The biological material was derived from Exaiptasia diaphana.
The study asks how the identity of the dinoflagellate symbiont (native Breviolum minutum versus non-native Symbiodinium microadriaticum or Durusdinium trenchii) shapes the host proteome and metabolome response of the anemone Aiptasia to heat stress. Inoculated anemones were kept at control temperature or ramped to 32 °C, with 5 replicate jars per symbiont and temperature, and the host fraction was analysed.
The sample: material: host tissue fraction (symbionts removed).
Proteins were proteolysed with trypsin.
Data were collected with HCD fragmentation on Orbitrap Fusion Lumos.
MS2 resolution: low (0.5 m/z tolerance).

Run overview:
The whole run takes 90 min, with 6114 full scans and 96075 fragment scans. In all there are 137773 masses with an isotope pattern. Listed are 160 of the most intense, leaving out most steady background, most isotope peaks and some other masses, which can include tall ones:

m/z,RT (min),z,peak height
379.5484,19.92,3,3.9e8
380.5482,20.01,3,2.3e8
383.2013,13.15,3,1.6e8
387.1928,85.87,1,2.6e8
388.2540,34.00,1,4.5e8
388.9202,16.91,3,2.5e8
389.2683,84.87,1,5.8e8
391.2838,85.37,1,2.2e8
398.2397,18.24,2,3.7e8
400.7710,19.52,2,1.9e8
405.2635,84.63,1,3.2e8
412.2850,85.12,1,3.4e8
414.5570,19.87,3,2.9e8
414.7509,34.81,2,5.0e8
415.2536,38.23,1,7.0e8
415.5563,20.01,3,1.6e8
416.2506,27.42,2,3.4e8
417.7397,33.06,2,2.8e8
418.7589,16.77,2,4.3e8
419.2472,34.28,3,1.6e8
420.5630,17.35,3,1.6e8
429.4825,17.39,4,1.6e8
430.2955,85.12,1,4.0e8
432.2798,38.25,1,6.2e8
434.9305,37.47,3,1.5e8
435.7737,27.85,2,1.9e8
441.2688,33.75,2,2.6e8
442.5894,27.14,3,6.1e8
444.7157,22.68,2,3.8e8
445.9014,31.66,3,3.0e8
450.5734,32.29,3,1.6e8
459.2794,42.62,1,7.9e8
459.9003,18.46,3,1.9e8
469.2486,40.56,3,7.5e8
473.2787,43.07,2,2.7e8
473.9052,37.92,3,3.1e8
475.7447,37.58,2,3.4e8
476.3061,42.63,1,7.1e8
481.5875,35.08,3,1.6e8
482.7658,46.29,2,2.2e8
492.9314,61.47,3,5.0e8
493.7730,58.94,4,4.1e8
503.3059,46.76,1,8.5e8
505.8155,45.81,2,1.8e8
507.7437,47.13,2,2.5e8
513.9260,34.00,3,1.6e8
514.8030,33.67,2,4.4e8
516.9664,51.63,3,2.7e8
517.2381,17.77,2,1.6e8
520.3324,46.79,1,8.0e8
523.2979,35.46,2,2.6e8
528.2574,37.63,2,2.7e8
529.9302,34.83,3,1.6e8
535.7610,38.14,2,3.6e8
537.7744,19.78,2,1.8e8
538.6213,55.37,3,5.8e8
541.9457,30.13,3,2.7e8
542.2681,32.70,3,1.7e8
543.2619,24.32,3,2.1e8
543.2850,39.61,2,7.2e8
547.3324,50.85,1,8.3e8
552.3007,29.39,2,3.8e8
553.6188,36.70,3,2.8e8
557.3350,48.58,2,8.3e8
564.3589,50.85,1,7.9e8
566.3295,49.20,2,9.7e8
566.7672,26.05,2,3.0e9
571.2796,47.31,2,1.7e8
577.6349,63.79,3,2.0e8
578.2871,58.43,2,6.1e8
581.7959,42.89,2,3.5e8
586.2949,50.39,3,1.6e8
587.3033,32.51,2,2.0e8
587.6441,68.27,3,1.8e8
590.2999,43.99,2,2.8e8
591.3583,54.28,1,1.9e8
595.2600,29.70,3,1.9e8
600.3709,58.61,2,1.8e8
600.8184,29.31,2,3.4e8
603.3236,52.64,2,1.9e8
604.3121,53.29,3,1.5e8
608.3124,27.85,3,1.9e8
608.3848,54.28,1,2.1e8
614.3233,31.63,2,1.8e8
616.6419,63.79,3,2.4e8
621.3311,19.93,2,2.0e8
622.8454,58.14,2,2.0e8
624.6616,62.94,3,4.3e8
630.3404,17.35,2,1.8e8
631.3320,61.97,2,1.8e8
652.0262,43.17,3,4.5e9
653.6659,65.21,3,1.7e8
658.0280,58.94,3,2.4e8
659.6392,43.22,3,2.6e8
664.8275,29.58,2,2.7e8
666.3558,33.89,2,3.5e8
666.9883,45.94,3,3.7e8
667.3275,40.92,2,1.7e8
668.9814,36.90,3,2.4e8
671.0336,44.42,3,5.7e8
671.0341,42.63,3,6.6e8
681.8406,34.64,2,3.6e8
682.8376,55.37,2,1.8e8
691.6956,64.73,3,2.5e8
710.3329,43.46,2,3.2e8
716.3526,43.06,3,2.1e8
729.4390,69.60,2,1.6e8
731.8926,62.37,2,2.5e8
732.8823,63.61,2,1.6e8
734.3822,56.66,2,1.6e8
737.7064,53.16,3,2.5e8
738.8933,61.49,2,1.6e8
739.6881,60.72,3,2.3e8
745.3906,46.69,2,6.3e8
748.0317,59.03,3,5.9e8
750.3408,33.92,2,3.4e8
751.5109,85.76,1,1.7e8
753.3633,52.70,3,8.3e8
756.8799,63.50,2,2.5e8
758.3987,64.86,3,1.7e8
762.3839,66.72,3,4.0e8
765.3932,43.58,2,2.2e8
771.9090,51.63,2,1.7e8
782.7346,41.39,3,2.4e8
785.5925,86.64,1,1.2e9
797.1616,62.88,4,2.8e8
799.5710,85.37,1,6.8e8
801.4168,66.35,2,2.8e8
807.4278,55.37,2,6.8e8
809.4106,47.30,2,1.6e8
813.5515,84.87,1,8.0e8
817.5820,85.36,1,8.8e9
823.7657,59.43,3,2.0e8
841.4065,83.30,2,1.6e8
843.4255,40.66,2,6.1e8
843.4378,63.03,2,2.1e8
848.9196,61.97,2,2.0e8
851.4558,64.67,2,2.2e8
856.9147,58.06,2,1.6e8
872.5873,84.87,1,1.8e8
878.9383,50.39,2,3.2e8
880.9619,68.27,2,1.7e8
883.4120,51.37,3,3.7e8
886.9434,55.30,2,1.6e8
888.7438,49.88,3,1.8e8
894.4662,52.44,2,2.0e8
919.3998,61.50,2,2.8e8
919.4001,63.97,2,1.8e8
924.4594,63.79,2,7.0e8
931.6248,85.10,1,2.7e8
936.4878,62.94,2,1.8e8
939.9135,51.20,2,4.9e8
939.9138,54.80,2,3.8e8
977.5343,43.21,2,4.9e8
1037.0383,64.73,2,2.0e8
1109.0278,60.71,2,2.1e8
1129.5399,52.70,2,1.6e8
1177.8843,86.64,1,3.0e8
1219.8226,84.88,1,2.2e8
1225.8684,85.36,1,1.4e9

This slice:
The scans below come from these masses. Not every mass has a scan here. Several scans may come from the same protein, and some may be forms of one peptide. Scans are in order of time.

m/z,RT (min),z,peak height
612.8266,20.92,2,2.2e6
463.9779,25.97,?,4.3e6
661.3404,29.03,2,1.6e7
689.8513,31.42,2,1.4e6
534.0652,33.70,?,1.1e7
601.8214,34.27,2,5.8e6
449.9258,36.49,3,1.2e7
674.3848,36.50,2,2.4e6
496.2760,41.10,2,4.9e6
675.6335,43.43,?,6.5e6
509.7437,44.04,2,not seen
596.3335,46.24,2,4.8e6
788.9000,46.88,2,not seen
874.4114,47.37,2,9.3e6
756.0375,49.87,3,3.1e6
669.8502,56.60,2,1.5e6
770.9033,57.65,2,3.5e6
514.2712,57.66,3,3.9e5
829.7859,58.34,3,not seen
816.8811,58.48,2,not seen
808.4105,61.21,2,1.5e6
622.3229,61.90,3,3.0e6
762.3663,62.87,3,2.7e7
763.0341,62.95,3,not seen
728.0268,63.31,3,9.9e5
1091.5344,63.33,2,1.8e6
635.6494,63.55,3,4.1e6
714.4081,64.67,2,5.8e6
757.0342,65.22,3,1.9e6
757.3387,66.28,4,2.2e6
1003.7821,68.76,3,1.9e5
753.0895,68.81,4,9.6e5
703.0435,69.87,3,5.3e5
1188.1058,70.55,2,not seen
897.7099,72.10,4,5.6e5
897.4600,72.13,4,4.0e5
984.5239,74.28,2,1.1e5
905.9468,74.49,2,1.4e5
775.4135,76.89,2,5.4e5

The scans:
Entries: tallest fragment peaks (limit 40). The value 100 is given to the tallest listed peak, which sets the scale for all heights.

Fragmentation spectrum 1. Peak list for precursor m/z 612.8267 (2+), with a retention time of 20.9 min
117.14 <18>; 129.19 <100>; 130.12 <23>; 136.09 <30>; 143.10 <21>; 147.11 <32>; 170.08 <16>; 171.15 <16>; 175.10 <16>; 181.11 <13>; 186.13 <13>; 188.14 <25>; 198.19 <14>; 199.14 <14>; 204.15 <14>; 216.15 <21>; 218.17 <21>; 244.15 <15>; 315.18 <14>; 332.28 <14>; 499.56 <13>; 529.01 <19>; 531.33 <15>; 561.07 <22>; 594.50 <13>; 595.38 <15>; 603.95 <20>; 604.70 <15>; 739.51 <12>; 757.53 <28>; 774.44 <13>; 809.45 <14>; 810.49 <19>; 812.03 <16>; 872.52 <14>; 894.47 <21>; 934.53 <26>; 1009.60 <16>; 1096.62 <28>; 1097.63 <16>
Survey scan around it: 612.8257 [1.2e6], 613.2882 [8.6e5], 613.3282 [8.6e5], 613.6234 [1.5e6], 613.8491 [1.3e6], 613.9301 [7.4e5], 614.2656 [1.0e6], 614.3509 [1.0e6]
Peptide call: KSSLYDAEIAK
Match confidence: near certain
Fragment assignments: 129.19 y1-H2O; 136.09 imm Y; 147.11 y1; 188.14 a2; 198.19 b2-H2O; 216.15 b2; 218.17 y2; 531.33 y5; 603.95 p-H2O(2+); 809.45 y7; 894.47 b8; 1009.60 y9; 1096.62 y10; 1097.63 y10+i

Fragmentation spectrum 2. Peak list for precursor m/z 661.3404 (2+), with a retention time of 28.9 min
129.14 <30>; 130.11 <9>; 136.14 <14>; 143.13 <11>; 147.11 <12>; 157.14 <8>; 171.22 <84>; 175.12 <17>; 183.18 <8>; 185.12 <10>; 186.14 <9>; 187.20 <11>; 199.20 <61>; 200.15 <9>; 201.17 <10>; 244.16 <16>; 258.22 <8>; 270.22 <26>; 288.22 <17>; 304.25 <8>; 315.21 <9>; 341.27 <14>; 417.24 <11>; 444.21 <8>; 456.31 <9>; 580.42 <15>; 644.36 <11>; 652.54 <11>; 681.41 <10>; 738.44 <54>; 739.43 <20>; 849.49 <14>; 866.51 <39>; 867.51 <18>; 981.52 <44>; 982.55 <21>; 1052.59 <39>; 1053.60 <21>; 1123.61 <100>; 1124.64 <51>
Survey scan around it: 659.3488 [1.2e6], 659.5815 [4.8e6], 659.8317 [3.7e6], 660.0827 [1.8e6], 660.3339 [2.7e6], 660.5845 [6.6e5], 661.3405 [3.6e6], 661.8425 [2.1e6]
Peptide call: VVAADQGTYELR
Match confidence: near certain
Fragment assignments: 136.14 imm Y; 157.14 y1-H2O; 171.22 a2; 175.12 y1; 199.20 b2; 270.22 b3; 288.22 y2; 341.27 b4; 417.24 y3; 456.31 b5; 580.42 y4; 652.54 p-H2O(2+); 681.41 y5; 738.44 y6; 739.43 y6+i; 849.49 y7-NH3; 866.51 y7; 867.51 y7+i; 981.52 y8; 982.55 y8+i; 1052.59 y9; 1053.60 y9+i; 1123.61 y10; 1124.64 y10+i

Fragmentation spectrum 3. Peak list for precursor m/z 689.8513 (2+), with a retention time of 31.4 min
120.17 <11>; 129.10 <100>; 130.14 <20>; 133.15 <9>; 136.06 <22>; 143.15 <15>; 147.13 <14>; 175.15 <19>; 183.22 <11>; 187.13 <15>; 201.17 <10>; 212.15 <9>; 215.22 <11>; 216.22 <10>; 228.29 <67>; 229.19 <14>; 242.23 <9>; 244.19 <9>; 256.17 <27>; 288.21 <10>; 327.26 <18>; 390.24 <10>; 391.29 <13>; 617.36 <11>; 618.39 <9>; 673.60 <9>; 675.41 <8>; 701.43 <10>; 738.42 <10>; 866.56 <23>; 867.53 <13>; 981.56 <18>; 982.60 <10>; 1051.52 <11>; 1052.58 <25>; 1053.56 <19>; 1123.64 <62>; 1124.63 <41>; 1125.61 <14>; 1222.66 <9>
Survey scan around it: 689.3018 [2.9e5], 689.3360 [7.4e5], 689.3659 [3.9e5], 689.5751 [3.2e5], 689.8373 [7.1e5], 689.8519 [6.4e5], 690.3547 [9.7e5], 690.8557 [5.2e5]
Compared with scan 2, the neutral mass is about 57.02 Da heavier. The peaks in common include that scan's y1, y2, y6, y7, y8, y9 and y10. Shifted by that mass: that scan's b2 to 256.17, b3 to 327.26.
Peptide call: (cam)-VVAADQGTYELR
Match confidence: likely
Fragment assignments: 129.10 a1; 136.06 imm Y; 175.15 y1; 228.29 a2; 256.17 b2; 288.21 y2; 327.26 b3; 738.42 y6; 866.56 y7; 867.53 y7+i; 981.56 y8; 982.60 y8+i; 1052.58 y9; 1053.56 y9+i; 1123.64 y10; 1124.63 y10+i; 1222.66 y11

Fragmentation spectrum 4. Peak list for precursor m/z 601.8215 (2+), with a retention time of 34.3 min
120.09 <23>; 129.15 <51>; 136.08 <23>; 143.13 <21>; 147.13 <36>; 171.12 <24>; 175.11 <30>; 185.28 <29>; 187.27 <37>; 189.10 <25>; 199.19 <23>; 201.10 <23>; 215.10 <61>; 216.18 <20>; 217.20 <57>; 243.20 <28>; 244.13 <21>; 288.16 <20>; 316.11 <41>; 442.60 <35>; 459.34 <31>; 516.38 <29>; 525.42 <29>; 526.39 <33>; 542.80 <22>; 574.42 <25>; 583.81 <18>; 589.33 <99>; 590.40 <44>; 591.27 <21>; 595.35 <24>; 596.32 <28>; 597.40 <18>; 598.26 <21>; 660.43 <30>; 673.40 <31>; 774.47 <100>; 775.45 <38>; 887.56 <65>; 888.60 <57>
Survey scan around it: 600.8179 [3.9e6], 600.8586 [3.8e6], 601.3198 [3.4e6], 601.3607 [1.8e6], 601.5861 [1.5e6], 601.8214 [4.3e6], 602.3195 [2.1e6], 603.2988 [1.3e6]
Peptide call: TDVITVDNGIR
Match confidence: near certain
Fragment assignments: 175.11 y1; 189.10 a2; 199.19 b2-H2O; 217.20 b2; 288.16 y2 or a3; 316.11 b3; 459.34 y4; 574.42 y5; 673.40 y6; 774.47 y7; 775.45 y7+i; 887.56 y8

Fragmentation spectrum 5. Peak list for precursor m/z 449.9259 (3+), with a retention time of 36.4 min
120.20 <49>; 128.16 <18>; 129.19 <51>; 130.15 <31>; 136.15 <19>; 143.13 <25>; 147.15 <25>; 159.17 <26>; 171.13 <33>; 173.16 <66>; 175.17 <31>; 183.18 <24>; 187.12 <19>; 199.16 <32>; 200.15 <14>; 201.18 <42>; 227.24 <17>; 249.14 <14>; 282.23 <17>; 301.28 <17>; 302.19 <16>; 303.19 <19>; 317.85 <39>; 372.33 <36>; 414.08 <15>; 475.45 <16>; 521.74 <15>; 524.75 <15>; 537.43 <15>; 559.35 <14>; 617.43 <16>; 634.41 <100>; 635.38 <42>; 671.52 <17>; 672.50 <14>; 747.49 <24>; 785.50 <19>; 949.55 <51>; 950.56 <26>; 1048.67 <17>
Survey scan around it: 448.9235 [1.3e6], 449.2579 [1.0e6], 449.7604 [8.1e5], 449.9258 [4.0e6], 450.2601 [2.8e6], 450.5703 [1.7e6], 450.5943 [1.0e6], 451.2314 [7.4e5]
Peptide call: VTVVSDIPFSKR
Match confidence: near certain
Fragment assignments: 120.20 imm F; 173.16 a2; 175.17 y1; 183.18 b2-H2O; 201.18 b2; 282.23 b3-H2O; 301.28 b6(2+); 303.19 y2; 475.45 y8(2+); 524.75 y9(2+); 537.43 y4; 617.43 y5-NH3; 634.41 y5; 635.38 y5+i; 747.49 y6; 949.55 y8; 950.56 y8+i; 1048.67 y9

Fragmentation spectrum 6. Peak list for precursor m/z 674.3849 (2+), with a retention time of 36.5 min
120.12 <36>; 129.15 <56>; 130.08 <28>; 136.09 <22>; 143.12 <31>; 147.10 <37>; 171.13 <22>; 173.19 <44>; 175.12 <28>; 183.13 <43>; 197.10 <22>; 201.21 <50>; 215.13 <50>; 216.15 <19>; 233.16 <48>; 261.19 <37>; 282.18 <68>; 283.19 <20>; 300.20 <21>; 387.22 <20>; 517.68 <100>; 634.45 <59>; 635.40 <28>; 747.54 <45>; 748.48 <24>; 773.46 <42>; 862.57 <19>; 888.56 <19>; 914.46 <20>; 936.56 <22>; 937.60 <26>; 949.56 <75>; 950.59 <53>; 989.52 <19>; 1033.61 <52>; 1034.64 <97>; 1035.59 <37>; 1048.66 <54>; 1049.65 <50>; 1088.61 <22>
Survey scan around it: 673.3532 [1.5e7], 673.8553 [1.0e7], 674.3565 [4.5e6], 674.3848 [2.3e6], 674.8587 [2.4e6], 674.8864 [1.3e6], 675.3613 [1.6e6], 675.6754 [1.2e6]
Same neutral mass as scan 5, at another charge and at about the same time. Shared peaks include scan 5's b2, y1, y5, y6, y8 and y9.
Peptide call: VTVVSDIPFSKR
Match confidence: near certain
Fragment assignments: 120.12 imm F; 173.19 a2; 175.12 y1; 183.13 b2-H2O; 201.21 b2; 282.18 b3-H2O; 300.20 b3; 634.45 y5; 635.40 y5+i; 747.54 y6; 748.48 y6+i; 862.57 y7; 949.56 y8; 950.59 y8+i; 1048.66 y9

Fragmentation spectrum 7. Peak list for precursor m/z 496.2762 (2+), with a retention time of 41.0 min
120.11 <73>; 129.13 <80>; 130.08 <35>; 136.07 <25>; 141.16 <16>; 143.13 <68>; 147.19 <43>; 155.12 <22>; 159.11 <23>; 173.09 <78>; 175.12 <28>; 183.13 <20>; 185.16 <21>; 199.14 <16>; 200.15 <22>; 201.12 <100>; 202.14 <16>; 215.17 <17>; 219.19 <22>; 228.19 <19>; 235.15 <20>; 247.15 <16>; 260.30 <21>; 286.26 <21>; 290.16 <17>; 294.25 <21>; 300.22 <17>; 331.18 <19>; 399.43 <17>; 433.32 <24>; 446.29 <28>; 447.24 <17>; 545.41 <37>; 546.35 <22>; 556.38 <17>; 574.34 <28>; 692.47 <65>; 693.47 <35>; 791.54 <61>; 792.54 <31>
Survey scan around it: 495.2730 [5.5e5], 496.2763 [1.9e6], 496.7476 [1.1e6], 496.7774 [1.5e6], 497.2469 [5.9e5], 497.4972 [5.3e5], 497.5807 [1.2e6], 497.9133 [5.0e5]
Peptide call: AEVFVDALK
Match confidence: near certain
Fragment assignments: 120.11 imm F; 129.13 y1-H2O; 147.19 y1; 173.09 a2; 183.13 b2-H2O; 201.12 b2; 260.30 y2; 300.22 b3; 331.18 y3; 446.29 y4; 545.41 y5; 692.47 y6; 693.47 y6+i; 791.54 y7; 792.54 y7+i

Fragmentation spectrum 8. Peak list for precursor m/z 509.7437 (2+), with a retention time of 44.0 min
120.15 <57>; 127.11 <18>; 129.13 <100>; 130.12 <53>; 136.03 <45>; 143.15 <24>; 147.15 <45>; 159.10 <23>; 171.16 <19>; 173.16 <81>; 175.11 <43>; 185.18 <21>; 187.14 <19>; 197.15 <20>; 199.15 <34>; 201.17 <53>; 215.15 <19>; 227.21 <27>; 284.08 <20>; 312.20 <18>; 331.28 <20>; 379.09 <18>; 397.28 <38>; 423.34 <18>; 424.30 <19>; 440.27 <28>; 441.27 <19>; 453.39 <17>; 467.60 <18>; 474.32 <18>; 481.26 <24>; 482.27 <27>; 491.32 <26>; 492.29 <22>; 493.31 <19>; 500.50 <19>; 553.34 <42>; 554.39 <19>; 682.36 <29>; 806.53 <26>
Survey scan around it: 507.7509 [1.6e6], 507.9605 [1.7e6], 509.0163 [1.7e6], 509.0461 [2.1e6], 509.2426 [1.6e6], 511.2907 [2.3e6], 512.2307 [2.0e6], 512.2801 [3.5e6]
Peptide call: unknown

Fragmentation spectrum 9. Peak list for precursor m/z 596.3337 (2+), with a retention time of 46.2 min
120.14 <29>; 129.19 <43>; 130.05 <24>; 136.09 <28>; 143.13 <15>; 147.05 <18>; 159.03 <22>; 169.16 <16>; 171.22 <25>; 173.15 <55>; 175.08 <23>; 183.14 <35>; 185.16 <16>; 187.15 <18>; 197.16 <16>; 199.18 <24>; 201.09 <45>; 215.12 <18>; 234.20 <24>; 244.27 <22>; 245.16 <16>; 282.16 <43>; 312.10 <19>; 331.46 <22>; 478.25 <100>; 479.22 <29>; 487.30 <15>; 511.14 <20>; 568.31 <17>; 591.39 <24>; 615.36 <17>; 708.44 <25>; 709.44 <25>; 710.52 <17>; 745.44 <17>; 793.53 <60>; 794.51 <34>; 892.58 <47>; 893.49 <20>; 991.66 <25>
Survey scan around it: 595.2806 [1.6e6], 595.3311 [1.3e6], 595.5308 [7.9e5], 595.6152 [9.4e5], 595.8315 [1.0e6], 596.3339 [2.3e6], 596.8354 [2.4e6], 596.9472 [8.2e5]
Relative to scan 6, this peptide measures about 156.10 Da lighter. Recurring here: scan 6's b2. Moved by the same mass: that scan's y5 to 478.25 (y4 here), y6 to 591.39 (y5 here), y8 to 793.53 (y7 here), y9 to 892.58 (y8 here).
Peptide call: VTVVSDIPFSK
Match confidence: near certain
Fragment assignments: 120.14 imm F; 129.19 y1-H2O; 147.05 y1; 173.15 a2; 183.14 b2-H2O; 201.09 b2; 234.20 y2; 282.16 b3-H2O; 478.25 y4; 479.22 y4+i; 591.39 y5; 793.53 y7; 794.51 y7+i; 892.58 y8; 893.49 y8+i; 991.66 y9

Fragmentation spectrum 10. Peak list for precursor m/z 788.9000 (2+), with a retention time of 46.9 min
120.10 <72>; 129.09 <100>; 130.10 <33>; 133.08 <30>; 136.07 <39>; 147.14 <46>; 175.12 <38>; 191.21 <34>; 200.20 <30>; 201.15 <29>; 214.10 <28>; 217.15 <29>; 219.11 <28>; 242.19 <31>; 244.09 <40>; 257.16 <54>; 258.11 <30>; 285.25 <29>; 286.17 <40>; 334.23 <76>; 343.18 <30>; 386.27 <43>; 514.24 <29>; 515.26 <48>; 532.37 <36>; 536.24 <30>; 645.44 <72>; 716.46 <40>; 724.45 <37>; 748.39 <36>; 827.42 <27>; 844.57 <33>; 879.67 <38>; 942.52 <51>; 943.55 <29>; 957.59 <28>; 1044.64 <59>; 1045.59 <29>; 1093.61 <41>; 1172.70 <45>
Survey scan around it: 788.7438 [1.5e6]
Peptide call: AFDAGASLQAIQQEK
Match confidence: near certain
Fragment assignments: 120.10 imm F; 129.09 y1-H2O; 147.14 y1; 191.21 a2; 219.11 b2; 334.23 b3; 515.26 b6-H2O; 532.37 y4; 645.44 y5; 716.46 y6; 827.42 y7-NH3; 844.57 y7; 957.59 y8; 1044.64 y9; 1172.70 y11

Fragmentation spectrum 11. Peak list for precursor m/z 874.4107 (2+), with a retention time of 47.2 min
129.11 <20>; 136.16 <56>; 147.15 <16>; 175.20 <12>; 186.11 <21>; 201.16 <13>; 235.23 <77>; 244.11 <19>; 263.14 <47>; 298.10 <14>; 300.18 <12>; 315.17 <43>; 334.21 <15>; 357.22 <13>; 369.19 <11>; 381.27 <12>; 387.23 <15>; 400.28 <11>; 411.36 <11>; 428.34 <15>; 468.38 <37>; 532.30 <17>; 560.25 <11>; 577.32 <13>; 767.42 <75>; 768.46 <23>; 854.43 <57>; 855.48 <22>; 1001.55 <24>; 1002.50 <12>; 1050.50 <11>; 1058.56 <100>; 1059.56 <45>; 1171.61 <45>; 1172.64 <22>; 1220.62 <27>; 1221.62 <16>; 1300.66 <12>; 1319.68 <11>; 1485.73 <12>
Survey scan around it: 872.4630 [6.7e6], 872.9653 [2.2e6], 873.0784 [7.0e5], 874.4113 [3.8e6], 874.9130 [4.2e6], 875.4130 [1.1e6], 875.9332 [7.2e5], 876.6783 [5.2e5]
Peptide call: YVANELGFSPSDSYAK
Match confidence: near certain
Fragment assignments: 129.11 y1-H2O; 147.15 y1; 201.16 y2-NH3; 235.23 a2; 263.14 b2; 334.21 b3; 381.27 y3; 468.38 y4; 560.25 b5-NH3; 577.32 b5; 767.42 y7; 768.46 y7+i; 854.43 y8; 855.48 y8+i; 1001.55 y9; 1002.50 y9+i; 1058.56 y10; 1059.56 y10+i; 1171.61 y11; 1172.64 y11+i; 1300.66 y12; 1485.73 y14

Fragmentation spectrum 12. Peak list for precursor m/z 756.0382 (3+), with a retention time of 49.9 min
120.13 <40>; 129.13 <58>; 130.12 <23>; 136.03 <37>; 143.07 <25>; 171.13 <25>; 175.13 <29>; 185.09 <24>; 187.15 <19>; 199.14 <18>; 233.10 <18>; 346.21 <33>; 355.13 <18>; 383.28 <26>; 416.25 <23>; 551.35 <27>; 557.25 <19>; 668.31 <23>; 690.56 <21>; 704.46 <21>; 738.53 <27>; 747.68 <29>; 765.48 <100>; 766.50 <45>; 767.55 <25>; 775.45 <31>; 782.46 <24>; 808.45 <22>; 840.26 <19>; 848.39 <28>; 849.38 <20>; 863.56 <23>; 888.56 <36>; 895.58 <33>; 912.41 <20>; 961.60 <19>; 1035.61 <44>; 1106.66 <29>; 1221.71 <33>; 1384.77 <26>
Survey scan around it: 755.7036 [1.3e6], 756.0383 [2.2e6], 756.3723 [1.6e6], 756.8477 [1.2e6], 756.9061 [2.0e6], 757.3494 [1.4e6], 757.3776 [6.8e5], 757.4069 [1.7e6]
Peptide call: TPFLQSGTSYASLM(ox)PHDLQR at M+1
Match confidence: near certain
Fragment assignments: 120.13 imm F; 136.03 imm Y; 171.13 a2; 175.13 y1; 199.14 b2; 346.21 b3; 383.28 y6(2+); 416.25 y3; 668.31 y5; 765.48 y6; 766.50 y6+i; 840.26 y15(2+); 912.41 y7

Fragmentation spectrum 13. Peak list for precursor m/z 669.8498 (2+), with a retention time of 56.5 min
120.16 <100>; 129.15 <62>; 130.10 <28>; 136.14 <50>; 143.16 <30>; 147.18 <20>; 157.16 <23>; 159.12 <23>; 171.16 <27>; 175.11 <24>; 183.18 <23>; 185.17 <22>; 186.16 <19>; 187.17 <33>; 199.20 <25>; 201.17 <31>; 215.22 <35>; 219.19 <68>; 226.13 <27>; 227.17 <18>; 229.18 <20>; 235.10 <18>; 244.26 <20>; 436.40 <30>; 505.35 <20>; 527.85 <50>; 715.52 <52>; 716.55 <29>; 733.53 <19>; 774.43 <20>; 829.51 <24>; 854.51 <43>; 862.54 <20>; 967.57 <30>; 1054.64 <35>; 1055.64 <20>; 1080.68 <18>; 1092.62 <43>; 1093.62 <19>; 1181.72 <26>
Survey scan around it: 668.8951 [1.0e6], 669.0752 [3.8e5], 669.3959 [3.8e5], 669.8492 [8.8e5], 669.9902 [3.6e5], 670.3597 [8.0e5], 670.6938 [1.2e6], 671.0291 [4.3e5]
Peptide call: FVDDFPLTVTGK
Match confidence: very likely
Fragment assignments: 129.15 y1-H2O; 147.18 y1; 219.19 a2; 229.18 b2-H2O; 505.35 y5; 715.52 y7; 716.55 y7+i; 862.54 y8; 1092.62 y10; 1093.62 y10+i

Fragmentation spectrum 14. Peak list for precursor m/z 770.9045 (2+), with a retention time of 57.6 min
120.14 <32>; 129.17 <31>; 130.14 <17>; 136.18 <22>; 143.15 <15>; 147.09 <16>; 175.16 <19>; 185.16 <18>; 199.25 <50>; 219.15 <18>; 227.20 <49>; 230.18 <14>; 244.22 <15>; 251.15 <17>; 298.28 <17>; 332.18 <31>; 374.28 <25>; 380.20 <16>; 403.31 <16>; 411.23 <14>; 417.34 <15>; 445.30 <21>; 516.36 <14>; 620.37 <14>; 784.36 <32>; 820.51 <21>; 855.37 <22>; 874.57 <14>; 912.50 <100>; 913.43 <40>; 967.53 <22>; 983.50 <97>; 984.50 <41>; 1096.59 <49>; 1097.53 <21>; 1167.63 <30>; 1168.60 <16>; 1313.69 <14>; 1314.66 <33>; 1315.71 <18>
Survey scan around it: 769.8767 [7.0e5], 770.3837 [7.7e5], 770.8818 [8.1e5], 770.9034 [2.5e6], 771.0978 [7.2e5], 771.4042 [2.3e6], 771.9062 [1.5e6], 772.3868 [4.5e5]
Peptide call: ILFALAGASYTEER
Match confidence: near certain
Fragment assignments: 120.14 imm F; 136.18 imm Y; 175.16 y1; 199.25 a2; 227.20 b2; 374.28 b3; 417.34 a4; 445.30 b4; 516.36 y4-H2O; 784.36 y6; 855.37 y7; 912.50 y8; 913.43 y8+i; 983.50 y9; 984.50 y9+i; 1096.59 y10; 1097.53 y10+i; 1167.63 y11; 1168.60 y11+i; 1314.66 y12; 1315.71 y12+i

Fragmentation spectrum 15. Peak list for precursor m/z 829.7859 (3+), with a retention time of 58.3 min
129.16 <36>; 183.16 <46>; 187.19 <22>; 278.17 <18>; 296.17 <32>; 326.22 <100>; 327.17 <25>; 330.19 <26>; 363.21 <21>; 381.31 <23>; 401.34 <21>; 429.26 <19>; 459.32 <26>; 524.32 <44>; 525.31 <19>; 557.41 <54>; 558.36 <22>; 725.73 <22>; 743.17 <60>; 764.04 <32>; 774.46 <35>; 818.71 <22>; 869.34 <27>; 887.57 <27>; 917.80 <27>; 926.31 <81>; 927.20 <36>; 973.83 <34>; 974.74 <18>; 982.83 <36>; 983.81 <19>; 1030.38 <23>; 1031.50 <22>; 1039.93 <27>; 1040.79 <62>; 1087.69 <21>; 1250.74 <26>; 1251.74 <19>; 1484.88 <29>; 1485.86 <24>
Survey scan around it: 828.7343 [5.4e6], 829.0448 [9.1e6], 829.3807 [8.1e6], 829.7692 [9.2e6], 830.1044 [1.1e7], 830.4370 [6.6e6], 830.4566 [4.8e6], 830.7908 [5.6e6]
Compared with scan 4, the neutral mass is about 1284.71 Da heavier. Shared peaks include scan 4's y4, y7 and y8.
Peptide call: LTDVLAYQVPGKTDVITVDNGIR
Match confidence: very likely
Fragment assignments: 187.19 a2; 330.19 b3; 401.34 a4; 429.26 b4; 459.32 y4; 524.32 b5-H2O; 525.31 b5-H2O+i; 743.17 y14(2+); 774.46 y7; 887.57 y8; 973.83 y18(2+); 1030.38 y19(2+); 1484.88 y14; 1485.86 y14+i

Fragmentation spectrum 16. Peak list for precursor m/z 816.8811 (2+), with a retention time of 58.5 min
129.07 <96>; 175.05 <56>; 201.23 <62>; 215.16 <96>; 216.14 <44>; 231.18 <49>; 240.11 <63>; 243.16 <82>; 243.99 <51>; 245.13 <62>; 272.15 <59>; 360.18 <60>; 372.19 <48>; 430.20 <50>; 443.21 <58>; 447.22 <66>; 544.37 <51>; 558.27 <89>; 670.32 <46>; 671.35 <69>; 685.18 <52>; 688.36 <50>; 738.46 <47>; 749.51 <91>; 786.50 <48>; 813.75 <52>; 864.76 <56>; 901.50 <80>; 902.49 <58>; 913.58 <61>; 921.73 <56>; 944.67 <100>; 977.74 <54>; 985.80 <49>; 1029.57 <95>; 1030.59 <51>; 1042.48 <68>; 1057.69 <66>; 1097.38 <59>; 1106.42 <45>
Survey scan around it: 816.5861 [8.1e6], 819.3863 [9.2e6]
Peptide call: no confident match

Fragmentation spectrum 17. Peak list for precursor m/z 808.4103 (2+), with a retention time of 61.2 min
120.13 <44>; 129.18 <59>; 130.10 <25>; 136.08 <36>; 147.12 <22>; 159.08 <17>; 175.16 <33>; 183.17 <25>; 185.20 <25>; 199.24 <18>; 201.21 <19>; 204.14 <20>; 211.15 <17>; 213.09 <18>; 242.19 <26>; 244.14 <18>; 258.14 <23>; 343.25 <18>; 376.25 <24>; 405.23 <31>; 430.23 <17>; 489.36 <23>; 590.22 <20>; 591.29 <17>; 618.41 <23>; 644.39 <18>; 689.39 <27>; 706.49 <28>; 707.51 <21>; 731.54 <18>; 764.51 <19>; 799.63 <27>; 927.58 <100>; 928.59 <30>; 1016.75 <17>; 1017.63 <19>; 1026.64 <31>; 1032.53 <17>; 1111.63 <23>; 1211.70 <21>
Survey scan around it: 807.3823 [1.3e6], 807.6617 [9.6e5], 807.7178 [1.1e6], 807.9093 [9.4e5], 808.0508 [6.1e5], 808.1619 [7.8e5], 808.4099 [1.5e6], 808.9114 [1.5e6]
Peptide call: C(cam)PFGQVPVLELGDGK
Match confidence: near certain
Fragment assignments: 120.13 imm F; 129.18 y1-H2O; 147.12 y1; 204.14 y2; 258.14 b2; 376.25 y4; 405.23 b3; 489.36 y5; 590.22 b5; 618.41 y6; 689.39 b6; 731.54 y7; 799.63 p-H2O(2+); 927.58 y9; 928.59 y9+i; 1026.64 y10; 1211.70 y12

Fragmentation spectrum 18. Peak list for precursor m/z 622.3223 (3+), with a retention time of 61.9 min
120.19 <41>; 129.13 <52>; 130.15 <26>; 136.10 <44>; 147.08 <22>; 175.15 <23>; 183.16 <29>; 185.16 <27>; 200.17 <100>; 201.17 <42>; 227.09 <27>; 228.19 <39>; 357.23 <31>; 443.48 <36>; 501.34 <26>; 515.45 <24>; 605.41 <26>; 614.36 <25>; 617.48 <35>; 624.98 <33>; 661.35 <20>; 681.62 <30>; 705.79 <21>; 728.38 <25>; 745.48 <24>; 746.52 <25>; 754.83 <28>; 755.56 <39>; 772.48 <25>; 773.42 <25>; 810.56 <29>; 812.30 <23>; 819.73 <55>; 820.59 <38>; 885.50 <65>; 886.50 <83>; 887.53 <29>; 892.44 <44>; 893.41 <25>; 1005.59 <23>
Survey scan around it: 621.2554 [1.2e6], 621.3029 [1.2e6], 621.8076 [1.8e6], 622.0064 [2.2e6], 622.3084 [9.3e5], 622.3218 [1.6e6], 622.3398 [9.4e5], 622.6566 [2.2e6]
Peptide call: NLEFIDKLFQQNNGGK
Match confidence: near certain
Fragment assignments: 120.19 imm F; 129.13 y1-H2O; 147.08 y1; 200.17 a2; 228.19 b2; 357.23 b3; 617.48 y6 or b5; 624.98 y11(2+) or b10(2+); 681.62 y12(2+); 728.38 y7-NH3; 745.48 y7; 754.83 y13(2+); 810.56 y14-H2O(2+); 819.73 y14(2+); 892.44 y8; 893.41 y8+i; 1005.59 y9

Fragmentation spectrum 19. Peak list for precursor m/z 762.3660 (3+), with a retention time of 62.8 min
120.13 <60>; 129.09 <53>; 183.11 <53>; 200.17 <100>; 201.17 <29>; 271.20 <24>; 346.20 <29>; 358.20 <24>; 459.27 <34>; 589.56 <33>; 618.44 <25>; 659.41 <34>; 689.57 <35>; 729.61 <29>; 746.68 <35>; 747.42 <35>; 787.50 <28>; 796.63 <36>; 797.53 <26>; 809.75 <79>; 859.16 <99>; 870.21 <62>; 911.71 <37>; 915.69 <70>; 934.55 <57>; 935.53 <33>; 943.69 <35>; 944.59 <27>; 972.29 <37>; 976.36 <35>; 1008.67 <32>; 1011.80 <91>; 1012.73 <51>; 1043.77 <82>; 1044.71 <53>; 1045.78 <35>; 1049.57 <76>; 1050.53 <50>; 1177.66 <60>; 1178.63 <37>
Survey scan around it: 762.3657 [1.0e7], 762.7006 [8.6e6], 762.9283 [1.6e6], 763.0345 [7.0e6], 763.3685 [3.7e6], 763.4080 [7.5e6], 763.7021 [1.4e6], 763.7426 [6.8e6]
Peptide call: AQAEM(ox)FVDSIKDFQNELQR
Match confidence: near certain
Fragment assignments: 120.13 imm F; 200.17 b2; 271.20 b3; 589.56 y9(2+); 659.41 y5; 689.57 y11(2+); 787.50 y6; 796.63 y13(2+); 870.21 y14(2+); 934.55 y7; 943.69 y15(2+); 1043.77 y17(2+); 1049.57 y8; 1050.53 y8+i; 1177.66 y9; 1178.63 y9+i

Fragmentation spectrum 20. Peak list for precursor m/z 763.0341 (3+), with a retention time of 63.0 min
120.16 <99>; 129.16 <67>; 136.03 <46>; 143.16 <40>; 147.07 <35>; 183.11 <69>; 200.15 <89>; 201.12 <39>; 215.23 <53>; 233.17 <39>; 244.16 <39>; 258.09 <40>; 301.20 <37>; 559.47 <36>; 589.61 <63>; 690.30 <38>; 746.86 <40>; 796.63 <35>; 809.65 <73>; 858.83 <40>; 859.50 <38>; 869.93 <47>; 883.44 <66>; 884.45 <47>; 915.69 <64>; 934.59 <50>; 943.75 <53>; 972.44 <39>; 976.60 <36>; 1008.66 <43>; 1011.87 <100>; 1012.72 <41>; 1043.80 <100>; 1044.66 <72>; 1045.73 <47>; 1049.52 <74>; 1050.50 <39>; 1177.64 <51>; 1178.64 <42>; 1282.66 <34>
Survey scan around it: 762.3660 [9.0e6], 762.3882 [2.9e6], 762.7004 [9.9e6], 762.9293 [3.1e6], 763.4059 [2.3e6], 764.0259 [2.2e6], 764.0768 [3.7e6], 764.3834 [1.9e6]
Peptide call: AQAEM(ox)FVDSIKDFQNELQR at M+2
Match confidence: very likely
Fragment assignments: 120.16 imm F; 200.15 b2; 589.61 y9(2+); 746.86 y12(2+); 796.63 y13(2+); 869.93 y14(2+); 934.59 y7; 943.75 y15(2+); 1043.80 y17(2+); 1049.52 y8; 1050.50 y8+i; 1177.64 y9; 1178.64 y9+i

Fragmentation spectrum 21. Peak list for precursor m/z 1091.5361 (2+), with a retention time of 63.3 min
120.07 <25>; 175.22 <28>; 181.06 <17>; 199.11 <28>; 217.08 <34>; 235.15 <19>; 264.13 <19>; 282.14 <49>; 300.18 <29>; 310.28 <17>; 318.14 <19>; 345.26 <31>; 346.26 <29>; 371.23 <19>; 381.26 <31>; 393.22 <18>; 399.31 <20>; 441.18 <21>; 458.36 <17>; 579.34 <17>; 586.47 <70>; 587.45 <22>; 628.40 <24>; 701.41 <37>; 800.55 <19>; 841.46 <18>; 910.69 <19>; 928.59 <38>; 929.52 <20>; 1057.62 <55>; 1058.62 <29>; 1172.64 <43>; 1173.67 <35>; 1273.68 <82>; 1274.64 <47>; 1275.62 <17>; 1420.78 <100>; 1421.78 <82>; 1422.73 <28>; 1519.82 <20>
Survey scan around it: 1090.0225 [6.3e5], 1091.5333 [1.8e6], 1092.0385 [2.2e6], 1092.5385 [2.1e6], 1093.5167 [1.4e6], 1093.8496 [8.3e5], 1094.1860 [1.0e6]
Peptide call: FSEPTTVFTDEQVDQLGLR
Match confidence: near certain
Fragment assignments: 175.22 y1; 217.08 b2-H2O; 235.15 b2; 345.26 y3; 458.36 y4; 586.47 y5; 587.45 y5+i; 628.40 y11-H2O(2+); 701.41 y6; 800.55 y7; 928.59 y8; 929.52 y8+i; 1057.62 y9; 1058.62 y9+i; 1172.64 y10; 1173.67 y10+i; 1273.68 y11; 1274.64 y11+i; 1420.78 y12; 1421.78 y12+i; 1519.82 y13

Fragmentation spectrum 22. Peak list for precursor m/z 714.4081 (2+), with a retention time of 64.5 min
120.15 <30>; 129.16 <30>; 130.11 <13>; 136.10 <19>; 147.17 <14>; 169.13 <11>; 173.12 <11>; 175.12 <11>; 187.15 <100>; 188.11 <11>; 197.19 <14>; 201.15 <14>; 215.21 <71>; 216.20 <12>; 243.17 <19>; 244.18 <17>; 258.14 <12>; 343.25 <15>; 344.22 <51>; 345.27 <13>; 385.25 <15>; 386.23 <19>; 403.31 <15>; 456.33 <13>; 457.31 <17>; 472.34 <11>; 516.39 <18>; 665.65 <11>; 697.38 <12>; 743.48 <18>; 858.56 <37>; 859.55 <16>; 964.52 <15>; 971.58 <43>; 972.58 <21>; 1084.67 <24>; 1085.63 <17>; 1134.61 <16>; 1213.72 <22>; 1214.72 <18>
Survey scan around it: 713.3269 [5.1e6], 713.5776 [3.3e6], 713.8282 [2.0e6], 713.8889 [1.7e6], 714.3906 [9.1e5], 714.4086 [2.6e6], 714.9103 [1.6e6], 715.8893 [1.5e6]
Peptide call: TLEIIDNLLQQK
Match confidence: near certain
Fragment assignments: 129.16 y1-H2O; 147.17 y1; 187.15 a2; 197.19 b2-H2O; 215.21 b2; 258.14 y2-NH3; 344.22 b3; 385.25 y3-H2O; 386.23 y3-NH3; 403.31 y3; 457.31 b4; 516.39 y4; 743.48 y6; 858.56 y7; 859.55 y7+i; 971.58 y8; 972.58 y8+i; 1084.67 y9; 1085.63 y9+i; 1213.72 y10; 1214.72 y10+i

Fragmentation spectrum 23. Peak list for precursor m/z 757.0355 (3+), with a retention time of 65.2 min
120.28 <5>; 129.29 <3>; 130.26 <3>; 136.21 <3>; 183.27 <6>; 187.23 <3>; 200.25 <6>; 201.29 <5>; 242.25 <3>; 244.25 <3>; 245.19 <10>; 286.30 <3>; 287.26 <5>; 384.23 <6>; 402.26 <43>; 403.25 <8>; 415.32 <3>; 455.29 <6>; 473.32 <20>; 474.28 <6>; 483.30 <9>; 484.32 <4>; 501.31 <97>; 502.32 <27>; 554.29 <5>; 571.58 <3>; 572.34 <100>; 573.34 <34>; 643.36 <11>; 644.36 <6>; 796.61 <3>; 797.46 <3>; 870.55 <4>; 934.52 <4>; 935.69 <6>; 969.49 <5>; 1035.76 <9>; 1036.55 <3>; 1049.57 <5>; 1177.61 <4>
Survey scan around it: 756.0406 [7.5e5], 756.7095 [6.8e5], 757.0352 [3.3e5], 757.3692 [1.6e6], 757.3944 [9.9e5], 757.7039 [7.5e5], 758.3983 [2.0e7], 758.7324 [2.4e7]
Relative to scan 19, the neutral mass is about 15.99 Da lighter. Recurring here: that scan's b2, y7, y8, y9 and y13(2+). Shifted by that mass, divided by the ion's charge: scan 19's y15(2+) to 935.69, y17(2+) to 1035.76.
Peptide call: AQAEMFVDSIKDFQNELQR
Match confidence: very likely
Fragment assignments: 200.25 b2; 796.61 y13(2+); 934.52 y7; 935.69 y15(2+); 1035.76 y17(2+); 1049.57 y8; 1177.61 y9

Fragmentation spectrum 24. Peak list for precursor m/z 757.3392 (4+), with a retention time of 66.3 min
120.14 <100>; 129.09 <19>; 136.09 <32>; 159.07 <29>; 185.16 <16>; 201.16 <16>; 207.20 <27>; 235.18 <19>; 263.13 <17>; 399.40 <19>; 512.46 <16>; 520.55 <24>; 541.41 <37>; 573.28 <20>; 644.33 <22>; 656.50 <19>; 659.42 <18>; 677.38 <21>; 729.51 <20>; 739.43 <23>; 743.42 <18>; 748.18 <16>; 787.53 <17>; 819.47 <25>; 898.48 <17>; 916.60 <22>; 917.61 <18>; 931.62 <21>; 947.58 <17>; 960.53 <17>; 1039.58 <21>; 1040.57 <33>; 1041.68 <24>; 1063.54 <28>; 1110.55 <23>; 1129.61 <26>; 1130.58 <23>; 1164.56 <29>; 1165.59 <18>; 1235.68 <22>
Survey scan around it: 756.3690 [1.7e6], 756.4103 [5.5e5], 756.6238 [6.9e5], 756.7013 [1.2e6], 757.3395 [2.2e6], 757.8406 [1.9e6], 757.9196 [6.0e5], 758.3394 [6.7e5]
Peptide call: FSVDC(cam)THPVEDGIM(ox)DAATFEQFLHDK at M+1
Match confidence: near certain
Fragment assignments: 120.14 imm F; 129.09 y1-H2O; 207.20 a2; 235.18 b2; 399.40 y3; 512.46 y4; 644.33 b11(2+); 659.42 y5; 729.51 b13(2+); 787.53 y6; 819.47 a7; 898.48 y7-H2O or y23(3+); 916.60 y7; 931.62 b17(2+); 960.53 y25(3+) or b25(3+); 1063.54 y8; 1164.56 y9; 1165.59 y9+i; 1235.68 y10

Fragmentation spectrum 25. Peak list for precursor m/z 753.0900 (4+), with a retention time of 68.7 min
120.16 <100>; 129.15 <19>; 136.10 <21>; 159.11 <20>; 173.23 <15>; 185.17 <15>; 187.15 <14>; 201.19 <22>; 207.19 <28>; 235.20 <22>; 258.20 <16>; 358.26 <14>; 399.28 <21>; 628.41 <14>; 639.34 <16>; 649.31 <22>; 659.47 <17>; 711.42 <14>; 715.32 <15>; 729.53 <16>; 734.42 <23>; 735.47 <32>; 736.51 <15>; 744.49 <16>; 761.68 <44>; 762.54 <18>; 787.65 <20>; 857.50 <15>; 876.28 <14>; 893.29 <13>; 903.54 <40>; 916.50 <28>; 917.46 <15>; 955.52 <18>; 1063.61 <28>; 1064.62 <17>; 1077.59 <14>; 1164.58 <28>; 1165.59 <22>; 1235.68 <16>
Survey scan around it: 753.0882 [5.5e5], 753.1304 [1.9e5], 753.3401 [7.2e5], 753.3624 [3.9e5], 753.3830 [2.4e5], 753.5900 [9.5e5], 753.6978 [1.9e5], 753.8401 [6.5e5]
Peptide call: FSVDC(cam)THPVEDGIMDAATFEQFLHDK
Match confidence: very likely
Fragment assignments: 120.16 imm F; 129.15 y1-H2O; 207.19 a2; 235.20 b2; 399.28 y3; 659.47 y5; 711.42 y12(2+); 729.53 b13(2+); 761.68 y20-H2O(3+); 916.50 y7; 917.46 y7+i; 1063.61 y8; 1064.62 y8+i; 1164.58 y9; 1165.59 y9+i; 1235.68 y10

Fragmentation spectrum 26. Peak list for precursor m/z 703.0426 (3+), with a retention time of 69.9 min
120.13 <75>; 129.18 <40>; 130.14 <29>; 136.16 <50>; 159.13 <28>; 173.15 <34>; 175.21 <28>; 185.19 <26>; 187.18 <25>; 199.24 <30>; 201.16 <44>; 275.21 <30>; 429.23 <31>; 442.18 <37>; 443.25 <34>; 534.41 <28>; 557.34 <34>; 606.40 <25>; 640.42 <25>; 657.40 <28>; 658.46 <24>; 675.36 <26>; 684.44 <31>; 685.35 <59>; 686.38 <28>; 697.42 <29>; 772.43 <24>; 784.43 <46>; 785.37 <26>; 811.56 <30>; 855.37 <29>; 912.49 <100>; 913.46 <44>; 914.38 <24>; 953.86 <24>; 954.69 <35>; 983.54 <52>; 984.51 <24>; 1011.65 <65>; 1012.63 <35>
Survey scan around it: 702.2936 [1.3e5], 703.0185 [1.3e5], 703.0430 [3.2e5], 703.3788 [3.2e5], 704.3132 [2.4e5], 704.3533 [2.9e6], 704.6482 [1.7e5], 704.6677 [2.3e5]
Against scan 14, the neutral mass is about 566.31 Da heavier. Shared peaks include scan 14's y1, y6, y7, y8 and y9. Shifted by that mass: that scan's b4 to 1011.65 (b9 here).
Peptide call: AEPIRILFALAGASYTEER
Match confidence: near certain
Fragment assignments: 120.13 imm F; 136.16 imm Y; 173.15 a2; 175.21 y1; 201.16 b2; 534.41 y4; 697.42 y5; 784.43 y6; 785.37 y6+i; 855.37 y7; 912.49 y8; 913.46 y8+i; 953.86 y17(2+); 983.54 y9; 984.51 y9+i; 1011.65 b9; 1012.63 b9+i

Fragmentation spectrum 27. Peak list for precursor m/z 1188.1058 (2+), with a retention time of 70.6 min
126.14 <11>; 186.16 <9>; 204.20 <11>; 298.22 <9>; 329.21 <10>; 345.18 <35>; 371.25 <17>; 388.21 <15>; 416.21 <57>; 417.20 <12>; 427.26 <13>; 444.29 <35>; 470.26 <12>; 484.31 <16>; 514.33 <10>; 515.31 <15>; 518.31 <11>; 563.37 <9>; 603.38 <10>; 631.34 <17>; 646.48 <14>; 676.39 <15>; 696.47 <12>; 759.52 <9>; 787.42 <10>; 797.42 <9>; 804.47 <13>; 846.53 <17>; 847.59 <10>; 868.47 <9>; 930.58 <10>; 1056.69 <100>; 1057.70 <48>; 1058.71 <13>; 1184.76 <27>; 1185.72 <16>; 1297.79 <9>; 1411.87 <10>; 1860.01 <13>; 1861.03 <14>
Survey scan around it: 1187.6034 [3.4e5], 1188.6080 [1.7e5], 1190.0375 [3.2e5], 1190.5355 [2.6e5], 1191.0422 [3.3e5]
Peptide call: DDNAVPSTYNLQPISIQFPVR at M+1
Match confidence: near certain
Fragment assignments: 345.18 b3; 371.25 y3; 388.21 a4; 416.21 b4; 417.20 b4+i; 515.31 b5; 518.31 y4; 646.48 y5; 759.52 y6; 846.53 y7; 847.59 y7+i; 930.58 y16(2+); 1056.69 y9; 1057.70 y9+i; 1184.76 y10; 1185.72 y10+i; 1297.79 y11; 1411.87 y12; 1860.01 y16; 1861.03 y16+i

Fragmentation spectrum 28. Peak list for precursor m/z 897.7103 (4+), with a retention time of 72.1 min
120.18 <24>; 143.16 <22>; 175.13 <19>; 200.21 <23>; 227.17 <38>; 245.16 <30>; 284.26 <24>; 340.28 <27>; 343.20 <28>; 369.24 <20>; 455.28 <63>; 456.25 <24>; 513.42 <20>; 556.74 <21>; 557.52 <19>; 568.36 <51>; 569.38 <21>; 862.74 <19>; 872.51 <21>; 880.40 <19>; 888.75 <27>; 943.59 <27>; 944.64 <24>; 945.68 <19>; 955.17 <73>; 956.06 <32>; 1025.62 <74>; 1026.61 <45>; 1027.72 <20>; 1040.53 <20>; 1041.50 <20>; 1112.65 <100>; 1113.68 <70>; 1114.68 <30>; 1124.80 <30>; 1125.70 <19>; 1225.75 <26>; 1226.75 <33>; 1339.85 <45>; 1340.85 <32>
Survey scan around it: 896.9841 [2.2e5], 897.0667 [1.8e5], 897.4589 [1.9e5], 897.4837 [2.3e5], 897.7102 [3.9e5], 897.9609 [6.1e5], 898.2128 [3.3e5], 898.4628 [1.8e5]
Peptide call: LGLLASIRPSFLAPELPAVAEFSTSETM(ox)GHSADR at M+1
Match confidence: toss-up
Fragment assignments: 120.18 imm F; 143.16 a2; 175.13 y1; 284.26 b3; 343.20 y3-H2O; 369.24 a4; 872.51 y8-H2O; 888.75 b17(2+); 955.17 y18(2+); 1040.53 y29(3+); 1124.80 y21(2+); 1339.85 b13; 1340.85 b13+i

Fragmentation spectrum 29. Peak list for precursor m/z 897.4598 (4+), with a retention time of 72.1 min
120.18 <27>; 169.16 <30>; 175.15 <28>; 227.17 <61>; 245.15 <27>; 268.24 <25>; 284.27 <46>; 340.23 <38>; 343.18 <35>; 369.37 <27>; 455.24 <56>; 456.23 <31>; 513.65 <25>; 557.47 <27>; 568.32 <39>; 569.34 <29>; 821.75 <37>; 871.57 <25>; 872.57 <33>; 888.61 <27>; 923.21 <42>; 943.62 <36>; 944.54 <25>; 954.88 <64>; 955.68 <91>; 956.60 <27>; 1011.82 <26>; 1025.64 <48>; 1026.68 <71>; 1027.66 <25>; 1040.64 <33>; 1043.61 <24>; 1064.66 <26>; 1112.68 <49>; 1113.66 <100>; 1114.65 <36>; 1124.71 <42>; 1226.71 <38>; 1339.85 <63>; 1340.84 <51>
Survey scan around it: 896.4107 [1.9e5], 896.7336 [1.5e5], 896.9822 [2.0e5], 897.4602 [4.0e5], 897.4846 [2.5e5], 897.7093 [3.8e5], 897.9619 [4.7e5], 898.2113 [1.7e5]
Peptide call: LGLLASIRPSFLAPELPAVAEFSTSETM(ox)GHSADR
Match confidence: very likely
Fragment assignments: 120.18 imm F; 175.15 y1; 284.27 b3; 369.37 a4; 888.61 b17(2+); 954.88 y18(2+); 1011.82 y19(2+) or y28(3+); 1040.64 y29(3+); 1064.66 b21-H2O(2+) or y30(3+); 1124.71 y21(2+); 1339.85 b13; 1340.84 b13+i

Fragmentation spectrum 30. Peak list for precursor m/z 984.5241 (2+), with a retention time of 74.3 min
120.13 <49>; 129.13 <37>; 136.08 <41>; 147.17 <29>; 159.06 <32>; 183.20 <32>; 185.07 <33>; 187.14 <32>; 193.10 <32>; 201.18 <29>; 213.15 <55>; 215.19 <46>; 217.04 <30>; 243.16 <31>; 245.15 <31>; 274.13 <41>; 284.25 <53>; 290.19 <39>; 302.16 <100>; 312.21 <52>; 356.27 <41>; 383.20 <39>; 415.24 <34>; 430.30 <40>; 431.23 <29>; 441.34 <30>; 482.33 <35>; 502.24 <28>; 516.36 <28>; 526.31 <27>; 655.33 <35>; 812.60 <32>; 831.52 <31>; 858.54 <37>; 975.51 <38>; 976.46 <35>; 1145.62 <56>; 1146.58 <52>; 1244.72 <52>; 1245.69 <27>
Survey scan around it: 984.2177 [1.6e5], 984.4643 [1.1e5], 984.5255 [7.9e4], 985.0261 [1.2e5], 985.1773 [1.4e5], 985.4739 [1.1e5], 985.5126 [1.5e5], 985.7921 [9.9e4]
Peptide call: ELPDVAVVGISNWALDAAK
Match confidence: likely
Fragment assignments: 129.13 y1-H2O; 147.17 y1; 159.06 imm W; 201.18 y2-NH3; 215.19 a2; 243.16 b2; 312.21 a3; 526.31 a5; 1145.62 y11; 1146.58 y11+i; 1244.72 y12; 1245.69 y12+i

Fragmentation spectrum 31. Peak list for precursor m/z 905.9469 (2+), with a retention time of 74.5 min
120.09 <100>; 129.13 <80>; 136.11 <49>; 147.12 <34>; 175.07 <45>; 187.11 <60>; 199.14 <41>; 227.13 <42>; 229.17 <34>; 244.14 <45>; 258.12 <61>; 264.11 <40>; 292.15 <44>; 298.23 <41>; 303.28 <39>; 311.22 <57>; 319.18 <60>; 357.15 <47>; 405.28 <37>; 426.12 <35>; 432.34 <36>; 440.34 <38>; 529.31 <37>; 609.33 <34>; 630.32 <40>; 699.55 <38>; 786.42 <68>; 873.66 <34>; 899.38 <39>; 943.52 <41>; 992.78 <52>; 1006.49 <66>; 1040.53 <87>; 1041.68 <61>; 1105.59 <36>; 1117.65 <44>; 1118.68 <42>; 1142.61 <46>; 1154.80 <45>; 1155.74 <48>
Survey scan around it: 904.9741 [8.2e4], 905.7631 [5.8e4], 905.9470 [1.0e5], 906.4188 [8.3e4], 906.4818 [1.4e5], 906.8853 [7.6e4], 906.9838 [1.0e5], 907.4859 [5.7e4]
Peptide call: AGEVYSVVSFYDTFVK
Match confidence: very likely
Fragment assignments: 120.09 imm F; 129.13 b2; 136.11 imm Y; 147.12 y1; 258.12 b3; 357.15 b4; 609.33 y5; 1006.49 y8; 1105.59 y9

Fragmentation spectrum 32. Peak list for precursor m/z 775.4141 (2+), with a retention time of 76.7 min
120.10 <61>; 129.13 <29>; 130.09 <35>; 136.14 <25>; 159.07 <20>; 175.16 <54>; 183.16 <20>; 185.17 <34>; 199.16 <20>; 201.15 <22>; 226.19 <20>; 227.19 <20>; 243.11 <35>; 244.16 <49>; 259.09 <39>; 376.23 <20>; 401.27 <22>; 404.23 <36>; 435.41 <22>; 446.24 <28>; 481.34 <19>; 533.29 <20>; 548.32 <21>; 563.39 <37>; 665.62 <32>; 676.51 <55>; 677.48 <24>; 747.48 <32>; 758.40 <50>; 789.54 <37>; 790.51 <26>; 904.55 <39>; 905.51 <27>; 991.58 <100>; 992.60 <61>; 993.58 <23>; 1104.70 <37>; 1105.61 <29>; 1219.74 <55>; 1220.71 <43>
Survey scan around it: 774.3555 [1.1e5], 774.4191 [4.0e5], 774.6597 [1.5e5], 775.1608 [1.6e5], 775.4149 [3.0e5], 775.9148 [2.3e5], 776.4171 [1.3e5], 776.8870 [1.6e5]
Peptide call: TTQDLSDILQFLR
Match confidence: near certain
Fragment assignments: 120.10 imm F; 175.16 y1 or a2; 185.17 b2-H2O; 435.41 y3; 446.24 b4; 563.39 y4; 676.51 y5; 677.48 y5+i; 789.54 y6; 904.55 y7; 905.51 y7+i; 991.58 y8; 992.60 y8+i; 1104.70 y9; 1105.61 y9+i; 1219.74 y10; 1220.71 y10+i

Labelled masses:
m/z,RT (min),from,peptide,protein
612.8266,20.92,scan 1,KSSLYDAEIAK,Glutathione S-transferase (A0A913YUY3)
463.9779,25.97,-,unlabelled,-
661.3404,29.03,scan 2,VVAADQGTYELR,Large ribosomal subunit protein eL22 (A0A913Y2Q4)
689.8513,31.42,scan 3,(cam)-VVAADQGTYELR (uncertain),"Large ribosomal subunit protein eL22 (A0A913Y2Q4), if the peptide is right"
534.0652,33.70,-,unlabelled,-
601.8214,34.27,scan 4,TDVITVDNGIR,acetyl-CoA C-acyltransferase (A0A913Y547)
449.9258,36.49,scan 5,VTVVSDIPFSKR,Large ribosomal subunit protein eL22 (A0A913Y2Q4)
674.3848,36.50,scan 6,VTVVSDIPFSKR,Large ribosomal subunit protein eL22 (A0A913Y2Q4)
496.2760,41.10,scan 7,AEVFVDALK,Glutathione S-transferase (A0A913YUY3)
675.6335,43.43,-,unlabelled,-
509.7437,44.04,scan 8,unlabelled,-
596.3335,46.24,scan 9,VTVVSDIPFSK,Large ribosomal subunit protein eL22 (A0A913Y2Q4)
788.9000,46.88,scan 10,AFDAGASLQAIQQEK,"Medium-chain acyl-CoA ligase ACSF2, mitochondrial (A0A913XBV1)"
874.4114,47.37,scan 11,YVANELGFSPSDSYAK,Glutathione S-transferase (A0A913YUY3)
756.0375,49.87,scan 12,TPFLQSGTSYASLM(ox)PHDLQR at M+1,acetyl-CoA C-acyltransferase (A0A913Y547)
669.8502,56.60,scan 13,FVDDFPLTVTGK,"Medium-chain acyl-CoA ligase ACSF2, mitochondrial (A0A913XBV1)"
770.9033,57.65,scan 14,ILFALAGASYTEER,Glutathione S-transferase (A0A913YUY3)
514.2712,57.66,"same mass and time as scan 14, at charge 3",ILFALAGASYTEER,Glutathione S-transferase (A0A913YUY3)
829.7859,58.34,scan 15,LTDVLAYQVPGKTDVITVDNGIR,acetyl-CoA C-acyltransferase (A0A913Y547)
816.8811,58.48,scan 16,unlabelled,-
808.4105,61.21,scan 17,C(cam)PFGQVPVLELGDGK,Glutathione S-transferase (A0A913YUY3)
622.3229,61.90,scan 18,NLEFIDKLFQQNNGGK,Glutathione S-transferase (A0A913YUY3)
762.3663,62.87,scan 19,AQAEM(ox)FVDSIKDFQNELQR,Glutathione S-transferase (A0A913YUY3)
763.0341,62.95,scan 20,AQAEM(ox)FVDSIKDFQNELQR at M+2,Glutathione S-transferase (A0A913YUY3)
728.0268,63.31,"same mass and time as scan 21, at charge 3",FSEPTTVFTDEQVDQLGLR,Spermidine synthase (A0A913X824)
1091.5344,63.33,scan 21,FSEPTTVFTDEQVDQLGLR,Spermidine synthase (A0A913X824)
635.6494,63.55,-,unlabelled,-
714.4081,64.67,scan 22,TLEIIDNLLQQK,Glutathione S-transferase (A0A913YUY3)
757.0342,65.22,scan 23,AQAEMFVDSIKDFQNELQR,Glutathione S-transferase (A0A913YUY3)
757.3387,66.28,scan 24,FSVDC(cam)THPVEDGIM(ox)DAATFEQFLHDK at M+1,Large ribosomal subunit protein eL22 (A0A913Y2Q4)
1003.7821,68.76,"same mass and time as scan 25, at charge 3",FSVDC(cam)THPVEDGIMDAATFEQFLHDK,Large ribosomal subunit protein eL22 (A0A913Y2Q4)
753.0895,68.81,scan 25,FSVDC(cam)THPVEDGIMDAATFEQFLHDK,Large ribosomal subunit protein eL22 (A0A913Y2Q4)
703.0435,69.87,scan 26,AEPIRILFALAGASYTEER,Glutathione S-transferase (A0A913YUY3)
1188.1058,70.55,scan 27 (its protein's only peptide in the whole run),DDNAVPSTYNLQPISIQFPVR at M+1,Uncharacterized protein (A0A913Y824) (rests on one peptide)
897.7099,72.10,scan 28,LGLLASIRPSFLAPELPAVAEFSTSETM(ox)GHSADR at M+1 (uncertain),"acetyl-CoA C-acyltransferase (A0A913Y547), if the peptide is right"
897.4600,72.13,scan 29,LGLLASIRPSFLAPELPAVAEFSTSETM(ox)GHSADR,acetyl-CoA C-acyltransferase (A0A913Y547)
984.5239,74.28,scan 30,ELPDVAVVGISNWALDAAK (uncertain),"AAA+ ATPase domain-containing protein (A0A913YN71), if the peptide is right"
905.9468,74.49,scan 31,AGEVYSVVSFYDTFVK,AAA+ ATPase domain-containing protein (A0A913YN71)
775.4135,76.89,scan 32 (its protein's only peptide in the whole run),TTQDLSDILQFLR,Uncharacterized protein (A0A913Y824) (rests on one peptide)

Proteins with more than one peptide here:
- Scans 1, 7, 11, 14, 17, 18, 19, 20, 22, 23 and 26: 9 peptides of Glutathione S-transferase (A0A913YUY3). These scans cover residues 16-34, 49-63, 74-108, 122-144, 190-198 and 231-246 of its 258 residues.
- Scans 2, 5, 6, 9, 24 and 25: 4 peptides of Large ribosomal subunit protein eL22 (A0A913Y2Q4). These scans cover residues 18-43, 66-77 and 98-109 of its 126 residues. Scan 3 may belong here too.
- Scans 4, 12, 15 and 29: 4 peptides of acetyl-CoA C-acyltransferase (A0A913Y547). These scans cover residues 63-82, 197-230 and 262-284 of its 476 residues. Scan 28 may belong here too.
- Scans 10 and 13: 2 peptides of Medium-chain acyl-CoA ligase ACSF2, mitochondrial (A0A913XBV1). These scans cover residues 326-340 and 509-520 of its 536 residues.
- Scans 27 and 32: 2 peptides of Uncharacterized protein (A0A913Y824). These scans cover residues 193-213 and 855-867 of its 1554 residues.